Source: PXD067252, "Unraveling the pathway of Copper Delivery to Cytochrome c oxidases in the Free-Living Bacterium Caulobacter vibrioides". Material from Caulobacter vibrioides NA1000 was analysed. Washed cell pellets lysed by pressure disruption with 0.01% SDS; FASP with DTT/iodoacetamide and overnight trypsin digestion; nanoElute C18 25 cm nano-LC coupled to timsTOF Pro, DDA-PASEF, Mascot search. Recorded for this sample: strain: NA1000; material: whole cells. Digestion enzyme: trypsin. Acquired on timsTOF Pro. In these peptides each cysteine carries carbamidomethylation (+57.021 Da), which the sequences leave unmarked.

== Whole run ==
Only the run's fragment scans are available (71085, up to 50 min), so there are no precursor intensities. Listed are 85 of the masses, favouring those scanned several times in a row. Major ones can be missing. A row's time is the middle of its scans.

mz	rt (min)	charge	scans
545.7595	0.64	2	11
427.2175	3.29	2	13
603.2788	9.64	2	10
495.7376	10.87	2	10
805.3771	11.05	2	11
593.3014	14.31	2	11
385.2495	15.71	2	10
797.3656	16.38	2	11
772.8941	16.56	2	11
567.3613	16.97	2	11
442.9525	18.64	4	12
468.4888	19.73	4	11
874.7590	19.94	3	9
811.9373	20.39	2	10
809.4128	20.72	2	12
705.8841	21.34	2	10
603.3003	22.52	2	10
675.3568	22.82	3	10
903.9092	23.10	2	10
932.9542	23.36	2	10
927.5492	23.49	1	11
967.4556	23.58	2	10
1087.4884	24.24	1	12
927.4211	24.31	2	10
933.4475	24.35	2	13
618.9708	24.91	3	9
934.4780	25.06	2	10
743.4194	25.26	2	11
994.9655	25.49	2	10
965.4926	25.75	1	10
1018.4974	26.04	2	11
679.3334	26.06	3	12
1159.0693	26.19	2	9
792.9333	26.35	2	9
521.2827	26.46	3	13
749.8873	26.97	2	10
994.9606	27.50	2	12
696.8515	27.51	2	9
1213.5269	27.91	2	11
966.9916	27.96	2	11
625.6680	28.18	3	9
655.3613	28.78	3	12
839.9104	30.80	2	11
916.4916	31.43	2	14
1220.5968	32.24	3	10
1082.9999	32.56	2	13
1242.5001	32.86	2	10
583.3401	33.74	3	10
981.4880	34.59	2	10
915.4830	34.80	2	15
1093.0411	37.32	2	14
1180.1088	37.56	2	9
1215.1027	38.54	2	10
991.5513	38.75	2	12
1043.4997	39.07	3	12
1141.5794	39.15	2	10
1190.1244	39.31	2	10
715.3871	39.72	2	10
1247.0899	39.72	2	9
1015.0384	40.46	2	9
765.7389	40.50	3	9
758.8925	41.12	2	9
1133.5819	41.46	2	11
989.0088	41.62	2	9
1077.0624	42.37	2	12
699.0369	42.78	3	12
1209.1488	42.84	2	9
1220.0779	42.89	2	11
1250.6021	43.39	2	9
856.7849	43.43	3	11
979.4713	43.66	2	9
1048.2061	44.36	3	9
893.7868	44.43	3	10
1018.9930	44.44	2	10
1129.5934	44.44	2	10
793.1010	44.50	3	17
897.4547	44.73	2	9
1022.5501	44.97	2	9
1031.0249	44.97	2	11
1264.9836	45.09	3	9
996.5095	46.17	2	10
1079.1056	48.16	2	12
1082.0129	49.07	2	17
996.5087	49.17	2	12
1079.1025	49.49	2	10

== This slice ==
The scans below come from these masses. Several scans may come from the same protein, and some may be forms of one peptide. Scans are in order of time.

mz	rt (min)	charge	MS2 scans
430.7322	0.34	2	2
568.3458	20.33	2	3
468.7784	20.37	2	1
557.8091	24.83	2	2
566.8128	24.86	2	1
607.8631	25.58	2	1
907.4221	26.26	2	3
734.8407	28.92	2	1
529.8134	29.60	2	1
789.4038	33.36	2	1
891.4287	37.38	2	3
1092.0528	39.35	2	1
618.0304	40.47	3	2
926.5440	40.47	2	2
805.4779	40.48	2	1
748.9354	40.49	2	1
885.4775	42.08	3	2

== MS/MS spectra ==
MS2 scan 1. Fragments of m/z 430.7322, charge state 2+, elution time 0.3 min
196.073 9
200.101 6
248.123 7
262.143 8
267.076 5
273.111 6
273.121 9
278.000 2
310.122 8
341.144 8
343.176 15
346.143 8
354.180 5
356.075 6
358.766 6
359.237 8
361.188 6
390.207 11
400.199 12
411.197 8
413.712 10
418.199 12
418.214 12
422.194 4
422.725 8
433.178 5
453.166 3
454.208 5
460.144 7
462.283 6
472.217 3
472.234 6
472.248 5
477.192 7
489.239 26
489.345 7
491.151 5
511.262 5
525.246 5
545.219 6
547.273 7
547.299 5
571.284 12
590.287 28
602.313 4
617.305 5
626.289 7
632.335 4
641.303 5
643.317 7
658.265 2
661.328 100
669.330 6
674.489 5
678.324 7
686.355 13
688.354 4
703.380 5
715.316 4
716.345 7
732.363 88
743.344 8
Rank 1: KAATAGADR 0.99
Marked peaks:
y3 361.188
y4 418.199
y5 489.239
y6 590.287
y7 661.328
y8 732.363
b8 686.355
y2-NH3 273.121
y3-H2O 343.176
y4-H2O 400.199
y5-NH3 472.217
y7-H2O 643.317
b8-NH3 669.330
AGA internal 200.101

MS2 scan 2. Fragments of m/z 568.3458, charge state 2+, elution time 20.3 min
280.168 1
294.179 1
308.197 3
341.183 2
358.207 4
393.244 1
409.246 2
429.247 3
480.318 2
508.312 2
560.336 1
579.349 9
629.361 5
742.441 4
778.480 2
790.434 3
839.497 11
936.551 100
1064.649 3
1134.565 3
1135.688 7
Rank 1: AKPPITVAPNK 0.99
Marked peaks:
y3 358.207
y4 429.247
y6 629.361
y7 742.441
y8 839.497
y9 936.551
y10 1064.649
b8 778.480
y3-NH3 341.183
b3-NH3 280.168
p 1135.688
PPI internal 308.197
PPIT internal 409.246
PPITV internal 508.312
PPITVA internal 579.349

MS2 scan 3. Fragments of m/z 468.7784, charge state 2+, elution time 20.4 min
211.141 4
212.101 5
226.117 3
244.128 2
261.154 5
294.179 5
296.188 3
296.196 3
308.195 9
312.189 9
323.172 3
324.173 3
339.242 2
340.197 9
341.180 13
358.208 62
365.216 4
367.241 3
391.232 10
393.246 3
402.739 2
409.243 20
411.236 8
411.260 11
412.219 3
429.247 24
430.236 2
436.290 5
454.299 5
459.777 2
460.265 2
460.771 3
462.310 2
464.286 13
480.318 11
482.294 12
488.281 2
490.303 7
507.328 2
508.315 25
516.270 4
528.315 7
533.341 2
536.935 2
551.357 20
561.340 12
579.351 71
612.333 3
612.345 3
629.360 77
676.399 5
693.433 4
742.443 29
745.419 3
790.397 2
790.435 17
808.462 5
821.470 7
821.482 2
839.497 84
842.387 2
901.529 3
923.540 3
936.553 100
Compared with scan 2, this peptide measures about 199.13 Da lighter. Shared peaks include that scan's y3, y4, y6, y7 and y8. Moved by the same mass: that scan's b8 to 579.351 (b6 here).
Rank 1: PPITVAPNK 0.99
Marked peaks:
y2 261.154
y3 358.208
y4 429.247
y5 528.315
y6 629.360
y7 742.443
y8 839.497
b3 308.195
b4 409.243
b5 508.315
b6 579.351
b7 676.399
b8 790.435
y2-NH3 244.128
y3-H2O 340.197
y3-NH3 341.180
y4-H2O 411.236
y4-NH3 412.219
y6-NH3 612.333
y8-H2O 821.482
b4-H2O 391.232
b5-H2O 490.303
b6-H2O 561.340
a5 480.318
a6 551.357
p-H2O++ 459.777
p-NH3++ 460.265
p 936.553
PN internal 212.101
PIT-H2O internal 294.179
PIT internal 312.189
PITV internal 411.260
PITVA internal 482.294

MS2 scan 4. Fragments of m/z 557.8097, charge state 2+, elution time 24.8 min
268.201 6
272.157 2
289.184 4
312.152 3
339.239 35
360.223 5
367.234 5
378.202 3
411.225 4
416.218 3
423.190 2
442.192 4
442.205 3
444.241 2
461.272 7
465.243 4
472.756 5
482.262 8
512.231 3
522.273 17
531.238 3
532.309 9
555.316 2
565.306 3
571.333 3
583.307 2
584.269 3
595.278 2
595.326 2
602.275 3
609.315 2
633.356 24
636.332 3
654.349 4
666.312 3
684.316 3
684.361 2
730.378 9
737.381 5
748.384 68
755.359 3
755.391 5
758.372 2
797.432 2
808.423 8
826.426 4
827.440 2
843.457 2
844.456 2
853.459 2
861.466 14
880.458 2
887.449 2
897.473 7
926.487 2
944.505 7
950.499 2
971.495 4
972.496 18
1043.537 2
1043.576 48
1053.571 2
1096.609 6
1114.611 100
Rank 1: AVT[-18.0106]LDTATAAAK 0.90
Marked peaks:
y3 289.184
y4 360.223
y5 461.272
y6 532.309
y7 633.356
y8 748.384
y9 861.466
y10 944.505
y10++ 472.756
y11 1043.576
b4 367.234
b5 482.262
b6 583.307
b7 654.349
b8 755.391
b9 826.426
b10 897.473
y3-NH3 272.157
y5-NH3 444.241
y8-H2O 730.378
y9-H2O 843.457
y10-H2O 926.487
b6-H2O 565.306
b7-H2O 636.332
b8-H2O 737.381
b9-H2O 808.423
b11-H2O 950.499
a4 339.239
a6 555.316
p 1114.611
VT[-18.0106]LD internal 411.225

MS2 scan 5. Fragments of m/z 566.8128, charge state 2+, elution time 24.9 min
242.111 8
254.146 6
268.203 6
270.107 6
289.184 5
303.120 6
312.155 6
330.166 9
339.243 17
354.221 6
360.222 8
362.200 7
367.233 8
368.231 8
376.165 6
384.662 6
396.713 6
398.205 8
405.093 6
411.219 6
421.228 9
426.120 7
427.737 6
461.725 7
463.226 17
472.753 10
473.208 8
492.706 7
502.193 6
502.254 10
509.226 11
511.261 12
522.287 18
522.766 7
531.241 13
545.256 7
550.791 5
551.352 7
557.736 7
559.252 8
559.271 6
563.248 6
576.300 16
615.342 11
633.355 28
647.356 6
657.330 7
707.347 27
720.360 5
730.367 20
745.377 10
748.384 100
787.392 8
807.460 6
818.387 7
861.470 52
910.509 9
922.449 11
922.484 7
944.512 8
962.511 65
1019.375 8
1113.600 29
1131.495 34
Relative to scan 4, this peptide measures about 18.01 Da heavier. Recurring here: scan 4's y3, y4, y7, y8 and y9. Shifted by that mass: scan 4's y10 to 962.511.
Rank 1: AVTLDTATAAAK 0.99
Marked peaks:
y3 289.184
y4 360.222
y7 633.355
y8 748.384
y9 861.470
y10 962.511
y7-H2O 615.342
y8-H2O 730.367
y10-H2O 944.512
y10-H2O++ 472.753
y11-H2O++ 522.287
b3-H2O 254.146
b4-H2O 367.233
TLD-H2O internal 312.155
TLD internal 330.166

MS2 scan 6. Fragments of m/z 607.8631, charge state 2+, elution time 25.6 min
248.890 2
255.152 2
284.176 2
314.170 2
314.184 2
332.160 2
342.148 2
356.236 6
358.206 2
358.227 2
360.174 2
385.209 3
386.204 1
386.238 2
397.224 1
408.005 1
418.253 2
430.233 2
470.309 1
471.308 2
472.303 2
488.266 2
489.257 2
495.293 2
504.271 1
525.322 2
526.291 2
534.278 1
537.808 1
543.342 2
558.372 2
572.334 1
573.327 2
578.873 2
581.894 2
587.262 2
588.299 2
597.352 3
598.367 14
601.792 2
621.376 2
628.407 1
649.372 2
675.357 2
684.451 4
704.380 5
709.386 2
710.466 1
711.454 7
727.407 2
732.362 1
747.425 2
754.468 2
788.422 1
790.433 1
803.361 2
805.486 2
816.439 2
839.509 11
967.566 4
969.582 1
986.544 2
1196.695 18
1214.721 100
Rank 1: RLSIAGIQQTK 0.99
Marked peaks:
y4 504.271
b4 470.309
b6 598.367
b7 711.454
b7++ 356.236
b8 839.509
b9 967.566
y3-H2O 358.206
y7-H2O 727.407
b10-NH3++ 526.291
p 1214.721

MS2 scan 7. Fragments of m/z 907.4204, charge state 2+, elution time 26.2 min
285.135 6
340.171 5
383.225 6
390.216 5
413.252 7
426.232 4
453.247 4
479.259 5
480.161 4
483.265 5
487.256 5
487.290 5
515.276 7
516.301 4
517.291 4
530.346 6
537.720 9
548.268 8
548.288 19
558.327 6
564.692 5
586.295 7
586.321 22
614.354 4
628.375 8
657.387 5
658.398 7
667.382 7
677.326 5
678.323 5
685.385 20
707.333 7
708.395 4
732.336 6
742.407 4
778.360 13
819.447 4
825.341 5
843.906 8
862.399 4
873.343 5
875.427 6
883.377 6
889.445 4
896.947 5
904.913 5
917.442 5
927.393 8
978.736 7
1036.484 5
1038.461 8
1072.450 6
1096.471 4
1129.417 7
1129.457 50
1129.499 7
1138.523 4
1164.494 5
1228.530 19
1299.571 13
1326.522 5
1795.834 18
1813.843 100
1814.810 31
Rank 1: AGVSSLAVGM[+15.9949]M[+15.9949]TEGTTNR 0.99
Marked peaks:
y3 390.216
y5 548.288
y6 677.326
y7 778.360
y9 1072.450
y10 1129.457
y11 1228.530
y12 1299.571
b6 515.276
b7 586.321
b8 685.385
b9 742.407
b10 889.445
b11 1036.484
b8-H2O 667.382
a6 487.290
a7 558.327
p-CH4SO++ 875.427
p 1813.843

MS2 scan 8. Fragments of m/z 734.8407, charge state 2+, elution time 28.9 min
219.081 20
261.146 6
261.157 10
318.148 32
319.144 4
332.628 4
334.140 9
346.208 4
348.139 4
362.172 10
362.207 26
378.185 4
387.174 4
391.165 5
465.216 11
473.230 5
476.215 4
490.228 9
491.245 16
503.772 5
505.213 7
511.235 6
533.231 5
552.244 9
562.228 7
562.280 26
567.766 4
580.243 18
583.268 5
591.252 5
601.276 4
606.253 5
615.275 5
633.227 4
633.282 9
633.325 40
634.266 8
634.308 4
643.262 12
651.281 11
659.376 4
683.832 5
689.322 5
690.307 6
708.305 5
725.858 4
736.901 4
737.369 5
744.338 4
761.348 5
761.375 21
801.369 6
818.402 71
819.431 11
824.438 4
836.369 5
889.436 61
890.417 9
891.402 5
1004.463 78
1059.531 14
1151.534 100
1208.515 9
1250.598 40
Rank 1: SMVFDAGQAAETGGK 0.99
Marked peaks:
y3 261.157
y4 362.207
y5 491.245
y6 562.280
y7 633.325
y8 761.375
y9 818.402
y10 889.436
y11 1004.463
y12 1151.534
y13 1250.598
b2 219.081
b3 318.148
b4 465.216
b5 580.243
b6 651.281
b7 708.305
b8 836.369
b12 1208.515
y5-H2O 473.230
y9-NH3 801.369
y12-NH3++ 567.766
b5-H2O 562.228
a5 552.244
FDA internal 334.140
VFD internal 362.172
MVF internal 378.185

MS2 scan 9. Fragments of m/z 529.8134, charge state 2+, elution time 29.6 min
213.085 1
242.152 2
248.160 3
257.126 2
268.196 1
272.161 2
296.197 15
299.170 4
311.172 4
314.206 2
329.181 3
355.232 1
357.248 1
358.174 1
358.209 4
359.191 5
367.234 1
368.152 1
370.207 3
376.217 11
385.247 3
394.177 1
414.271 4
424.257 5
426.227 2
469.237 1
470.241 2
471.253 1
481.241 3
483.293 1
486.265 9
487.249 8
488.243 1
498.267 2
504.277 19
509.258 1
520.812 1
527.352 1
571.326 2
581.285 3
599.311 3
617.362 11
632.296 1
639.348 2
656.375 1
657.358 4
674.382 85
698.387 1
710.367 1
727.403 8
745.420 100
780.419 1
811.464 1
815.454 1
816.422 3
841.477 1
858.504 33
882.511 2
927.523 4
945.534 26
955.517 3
Compared with scan 6, the neutral mass is about 156.10 Da lighter. Shared peaks include that scan's y4. Moved by the same mass: scan 6's b4 to 314.206 (b3 here), b9 to 811.464 (b8 here).
Rank 1: LSIAGIQQTK 0.99
Marked peaks:
y2 248.160
y3 376.217
y4 504.277
y5 617.362
y6 674.382
y7 745.420
y8 858.504
y9 945.534
b3 314.206
b4 385.247
b8 811.464
y3-H2O 358.209
y3-NH3 359.191
y4-H2O 486.265
y4-NH3 487.249
y6-H2O 656.375
y6-NH3 657.358
y6-NH3++ 329.181
y7-H2O 727.403
y8-NH3 841.477
y9-H2O 927.523
b3-H2O 296.197
b4-H2O 367.234
b5-H2O 424.257
a4 357.248
p-H2O++ 520.812
QQ internal 257.126
SIA internal 272.161
GIQ internal 299.170
IAGI internal 355.232
QQT internal 358.174
IQQ internal 370.207
IQQT internal 471.253

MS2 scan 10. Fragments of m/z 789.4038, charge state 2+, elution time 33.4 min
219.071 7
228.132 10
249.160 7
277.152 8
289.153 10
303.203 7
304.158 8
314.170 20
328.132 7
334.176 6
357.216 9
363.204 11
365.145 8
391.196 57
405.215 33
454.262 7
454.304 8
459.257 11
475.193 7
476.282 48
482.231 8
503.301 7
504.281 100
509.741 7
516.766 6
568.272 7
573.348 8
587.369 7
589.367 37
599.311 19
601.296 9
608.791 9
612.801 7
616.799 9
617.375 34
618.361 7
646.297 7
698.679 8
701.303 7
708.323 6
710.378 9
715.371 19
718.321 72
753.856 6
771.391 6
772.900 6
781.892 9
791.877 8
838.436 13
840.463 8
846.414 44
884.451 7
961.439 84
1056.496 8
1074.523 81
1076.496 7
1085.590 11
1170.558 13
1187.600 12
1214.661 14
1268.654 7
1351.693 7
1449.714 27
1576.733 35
Rank 1: GAVYLIDKPGAQQSM 0.99
Marked peaks:
y3 365.145
y7 718.321
y8 846.414
y9 961.439
y10 1074.523
y11 1187.600
y13 1449.714
b3 228.132
b4 391.196
b5 504.281
b6 617.375
b11 1085.590
y4-H2O 475.193
y7-NH3 701.303
y10-H2O 1056.496
a4 363.204
a5 476.282
a6 589.367
YL-CO internal 249.160
YL internal 277.152
AVY internal 334.176
IDKP internal 454.262
PGAQQ internal 482.231

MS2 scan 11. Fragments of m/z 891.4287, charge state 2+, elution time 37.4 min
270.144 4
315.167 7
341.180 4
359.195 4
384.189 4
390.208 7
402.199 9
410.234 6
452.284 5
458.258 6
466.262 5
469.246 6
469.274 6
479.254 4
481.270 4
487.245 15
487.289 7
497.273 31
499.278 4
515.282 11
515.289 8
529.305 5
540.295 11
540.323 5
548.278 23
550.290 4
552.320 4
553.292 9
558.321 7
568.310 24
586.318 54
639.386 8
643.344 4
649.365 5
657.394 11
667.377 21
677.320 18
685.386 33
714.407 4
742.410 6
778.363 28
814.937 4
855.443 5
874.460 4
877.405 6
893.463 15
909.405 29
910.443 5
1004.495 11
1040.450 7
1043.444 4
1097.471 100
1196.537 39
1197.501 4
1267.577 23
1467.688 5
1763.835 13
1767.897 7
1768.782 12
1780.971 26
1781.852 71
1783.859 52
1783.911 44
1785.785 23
Against scan 7, this peptide measures about 31.98 Da lighter. Shared peaks include scan 7's b6, b7, b8, b9, y3, y5, y6 and y7. Shifted by that mass: scan 7's b11 to 1004.495, y9 to 1040.450, y10 to 1097.471, y11 to 1196.537, y12 to 1267.577.
Rank 1: AGVSSLAVGMMTEGTTNR 0.99
Marked peaks:
y3 390.208
y5 548.278
y6 677.320
y7 778.363
y8 909.405
y9 1040.450
y10 1097.471
y11 1196.537
y12 1267.577
y14 1467.688
b4 315.167
b5 402.199
b6 515.282
b7 586.318
b8 685.386
b9 742.410
b11 1004.495
b5-H2O 384.189
b6-H2O 497.273
b7-H2O 568.310
b8-H2O 667.377
b10-H2O 855.443
a6 487.289
a7 558.321
a8 657.394
p 1781.852

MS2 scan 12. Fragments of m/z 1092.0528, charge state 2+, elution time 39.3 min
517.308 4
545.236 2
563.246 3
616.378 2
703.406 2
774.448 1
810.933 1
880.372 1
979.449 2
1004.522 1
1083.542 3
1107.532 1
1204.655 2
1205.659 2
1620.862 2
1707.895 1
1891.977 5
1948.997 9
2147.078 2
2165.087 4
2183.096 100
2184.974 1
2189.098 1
Rank 1: AYGPSSPYGVLSTEASVGAITR 0.99
Marked peaks:
y5 517.308
y6 616.378
y7 703.406
y8 774.448
y12 1204.655
y16 1620.862
y16++ 810.933
y17 1707.895
y19 1891.977
y20 1948.997
b6 563.246
b9 880.372
b10 979.449
b6-H2O 545.236
p-NH3++ 1083.542
p 2183.096

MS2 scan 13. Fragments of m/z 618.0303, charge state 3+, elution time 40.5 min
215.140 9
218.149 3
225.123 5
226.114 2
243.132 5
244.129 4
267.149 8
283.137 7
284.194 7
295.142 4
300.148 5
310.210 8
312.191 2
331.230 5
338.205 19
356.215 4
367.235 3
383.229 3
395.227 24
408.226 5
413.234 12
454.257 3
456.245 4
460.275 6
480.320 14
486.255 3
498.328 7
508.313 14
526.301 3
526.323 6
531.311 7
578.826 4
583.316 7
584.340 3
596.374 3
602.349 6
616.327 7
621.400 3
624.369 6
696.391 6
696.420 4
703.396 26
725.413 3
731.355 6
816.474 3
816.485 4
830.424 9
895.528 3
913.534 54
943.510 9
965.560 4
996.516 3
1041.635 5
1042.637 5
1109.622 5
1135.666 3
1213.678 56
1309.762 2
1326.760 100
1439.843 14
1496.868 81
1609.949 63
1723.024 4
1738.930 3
Rank 1: ELLGIIGDKPITAAELAK 0.99
Marked peaks:
y2 218.149
y3 331.230
y4 460.275
y5 531.311
y6 602.349
y7 703.396
y8 816.485
y9 913.534
y10 1041.635
y11++ 578.826
y12 1213.678
y13 1326.760
y14 1439.843
y15 1496.868
y16 1609.949
y17 1723.024
b2 243.132
b3 356.215
b4 413.234
b5 526.323
b7 696.420
y6-H2O 584.340
y9-H2O 895.528
b2-H2O 225.123
b3-H2O 338.205
b4-H2O 395.227
b5-H2O 508.313
b6-H2O 621.400
a2 215.140
a5 498.328
DK internal 244.129
LLG internal 284.194
PIT internal 312.191
PITA internal 383.229
y10 isotope 1042.637

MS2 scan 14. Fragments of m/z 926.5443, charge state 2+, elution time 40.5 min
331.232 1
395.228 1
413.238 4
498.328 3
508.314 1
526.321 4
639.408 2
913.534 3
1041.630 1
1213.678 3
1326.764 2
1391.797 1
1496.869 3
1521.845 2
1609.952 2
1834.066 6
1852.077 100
The same neutral mass as scan 13, at another charge and at about the same time. Shared peaks include that scan's b5, y3, y9, y10, y12, y13, y15 and y16.
Rank 1: ELLGIIGDKPITAAELAK 0.90
Marked peaks:
y3 331.232
y9 913.534
y10 1041.630
y12 1213.678
y13 1326.764
y15 1496.869
y16 1609.952
b4 413.238
b5 526.321
b6 639.408
b15 1521.845
b4-H2O 395.228
b5-H2O 508.314
a5 498.328
p 1852.077

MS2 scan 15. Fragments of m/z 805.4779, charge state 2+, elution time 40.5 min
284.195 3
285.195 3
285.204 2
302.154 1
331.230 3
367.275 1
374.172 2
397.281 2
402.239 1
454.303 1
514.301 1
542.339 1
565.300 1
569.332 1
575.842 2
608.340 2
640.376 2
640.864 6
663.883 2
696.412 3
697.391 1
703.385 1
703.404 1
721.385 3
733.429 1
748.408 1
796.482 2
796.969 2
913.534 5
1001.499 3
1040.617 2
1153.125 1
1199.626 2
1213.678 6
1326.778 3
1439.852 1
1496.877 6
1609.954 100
Against scan 13, this peptide measures about 242.13 Da lighter. Shared peaks include that scan's y3, y7, y9, y12, y13, y14 and y15. Shifted by that mass: scan 13's b5 to 284.195 (b3 here), b7 to 454.303 (b5 here).
Rank 1: LGIIGDKPITAAELAK 0.99
Marked peaks:
y3 331.230
y7 703.404
y9 913.534
y12 1213.678
y13 1326.778
y13++ 663.883
y14 1439.852
y15 1496.877
b3 284.195
b4 397.281
b5 454.303
b6 569.332
b12++ 575.842
b13++ 640.376
p-H2O++ 796.482
p-NH3++ 796.969
p 1609.954

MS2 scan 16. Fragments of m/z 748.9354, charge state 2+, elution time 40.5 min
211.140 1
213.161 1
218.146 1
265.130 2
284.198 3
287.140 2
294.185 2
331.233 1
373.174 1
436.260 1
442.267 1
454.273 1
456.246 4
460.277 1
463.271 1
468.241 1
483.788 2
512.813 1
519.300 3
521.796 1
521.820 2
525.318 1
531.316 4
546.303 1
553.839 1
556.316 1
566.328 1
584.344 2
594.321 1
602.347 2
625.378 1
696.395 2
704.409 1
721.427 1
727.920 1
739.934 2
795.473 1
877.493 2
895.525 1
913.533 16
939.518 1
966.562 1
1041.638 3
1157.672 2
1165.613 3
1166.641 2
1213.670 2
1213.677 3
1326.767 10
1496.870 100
Against scan 15, this peptide measures about 113.09 Da lighter. Shared peaks include scan 15's y3, y9, y12 and y13. Shifted by that mass, divided by the ion's charge: that scan's b4 to 284.198 (b3 here), b6 to 456.246 (b5 here), b12++ to 519.300 (b11++ here).
Rank 1: GIIGDKPITAAELAK 0.99
Marked peaks:
y2 218.146
y3 331.233
y4 460.277
y5 531.316
y6 602.347
y9 913.533
y10 1041.638
y12 1213.677
y13 1326.767
b3 284.198
b5 456.246
b6 584.344
b9 895.525
b10 966.562
b10++ 483.788
b11++ 519.300
b12 1166.641
y4-H2O 442.267
y10-NH3++ 512.813
b6-H2O 566.328
p-H2O++ 739.934
p 1496.870
TAAE internal 373.174

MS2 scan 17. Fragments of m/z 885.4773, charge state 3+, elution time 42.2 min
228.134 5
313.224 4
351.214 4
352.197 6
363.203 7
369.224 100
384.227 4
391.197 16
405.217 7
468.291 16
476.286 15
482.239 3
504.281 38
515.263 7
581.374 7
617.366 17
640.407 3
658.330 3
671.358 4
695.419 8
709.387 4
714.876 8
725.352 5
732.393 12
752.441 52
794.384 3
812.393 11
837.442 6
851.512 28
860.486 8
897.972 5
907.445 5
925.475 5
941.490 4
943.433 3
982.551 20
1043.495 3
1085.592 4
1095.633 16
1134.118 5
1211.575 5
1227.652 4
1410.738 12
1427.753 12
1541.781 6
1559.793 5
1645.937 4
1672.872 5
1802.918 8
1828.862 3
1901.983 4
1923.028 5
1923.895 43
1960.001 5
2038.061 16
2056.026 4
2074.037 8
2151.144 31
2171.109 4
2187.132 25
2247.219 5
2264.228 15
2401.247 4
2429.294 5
Relative to scan 10, the neutral mass is about 1076.62 Da heavier. Shared peaks include scan 10's b3, b4, b5, b6 and b11. Shifted by that mass: that scan's y8 to 1923.028 (y18 here), y9 to 2038.061 (y19 here), y10 to 2151.144 (y20 here), y11 to 2264.228 (y21 here).
Rank 1: GAVYLIDKPGAQQSMLMVGNLVPPR 0.99
Marked peaks:
y3 369.224
y4 468.291
y5 581.374
y6 695.419
y7 752.441
y8 851.512
y9 982.551
y10 1095.633
y17++ 897.972
y18 1923.028
y19 2038.061
y20 2151.144
y21 2264.228
b3 228.134
b4 391.197
b5 504.281
b6 617.366
b7 732.393
b8 860.486
b11 1085.592
b13++ 671.358
b14++ 714.876
b15 1559.793
b16 1672.872
b19 1960.001
b20 2074.037
b21 2187.132
y3-H2O 351.214
y3-NH3 352.197
b14-H2O 1410.738
b15-H2O 1541.781
b20-H2O 2056.026
a4 363.203
a5 476.286
VGNL internal 384.227
PGAQQ internal 482.239

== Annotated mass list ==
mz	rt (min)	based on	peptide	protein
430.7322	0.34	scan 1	KAATAGADR	M16 family peptidase (A0A0H3CB39)
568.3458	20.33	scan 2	AKPPITVAPNK	M16 family peptidase (A0A0H3CB39)
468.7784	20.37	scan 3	PPITVAPNK	M16 family peptidase (A0A0H3CB39)
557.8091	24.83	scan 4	AVT[-18.0106]LDTATAAAK	M16 family peptidase (A0A0H3CB39)
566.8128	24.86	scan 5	AVTLDTATAAAK	M16 family peptidase (A0A0H3CB39)
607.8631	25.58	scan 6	RLSIAGIQQTK	M16 family peptidase (A0A0H3CB39)
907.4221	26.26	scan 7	AGVSSLAVGM[+15.9949]M[+15.9949]TEGTTNR	M16 family peptidase (A0A0H3CB39)
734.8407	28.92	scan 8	SMVFDAGQAAETGGK	M16 family peptidase (A0A0H3CB39)
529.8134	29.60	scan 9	LSIAGIQQTK	M16 family peptidase (A0A0H3CB39)
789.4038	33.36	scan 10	GAVYLIDKPGAQQSM	M16 family peptidase (A0A0H3CB39)
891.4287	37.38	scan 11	AGVSSLAVGMMTEGTTNR	M16 family peptidase (A0A0H3CB39)
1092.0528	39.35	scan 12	AYGPSSPYGVLSTEASVGAITR	M16 family peptidase (A0A0H3CB39)
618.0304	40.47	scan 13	ELLGIIGDKPITAAELAK	M16 family peptidase (A0A0H3CB39)
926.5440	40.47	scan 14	ELLGIIGDKPITAAELAK	M16 family peptidase (A0A0H3CB39)
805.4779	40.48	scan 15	LGIIGDKPITAAELAK	M16 family peptidase (A0A0H3CB39)
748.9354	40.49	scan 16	GIIGDKPITAAELAK	M16 family peptidase (A0A0H3CB39)
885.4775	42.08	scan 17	GAVYLIDKPGAQQSMLMVGNLVPPR	M16 family peptidase (A0A0H3CB39)

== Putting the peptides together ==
- Scans 1, 2, 3, 4, 5, 6, 7, 8, 9, 10, 11, 12, 13, 14, 15, 16 and 17: 14 peptides of M16 family peptidase (CCNA_02661, A0A0H3CB39). These scans cover residues 478-486, 528-560, 622-632, 647-668, 715-750, 821-838 and 883-894 of its 935 residues.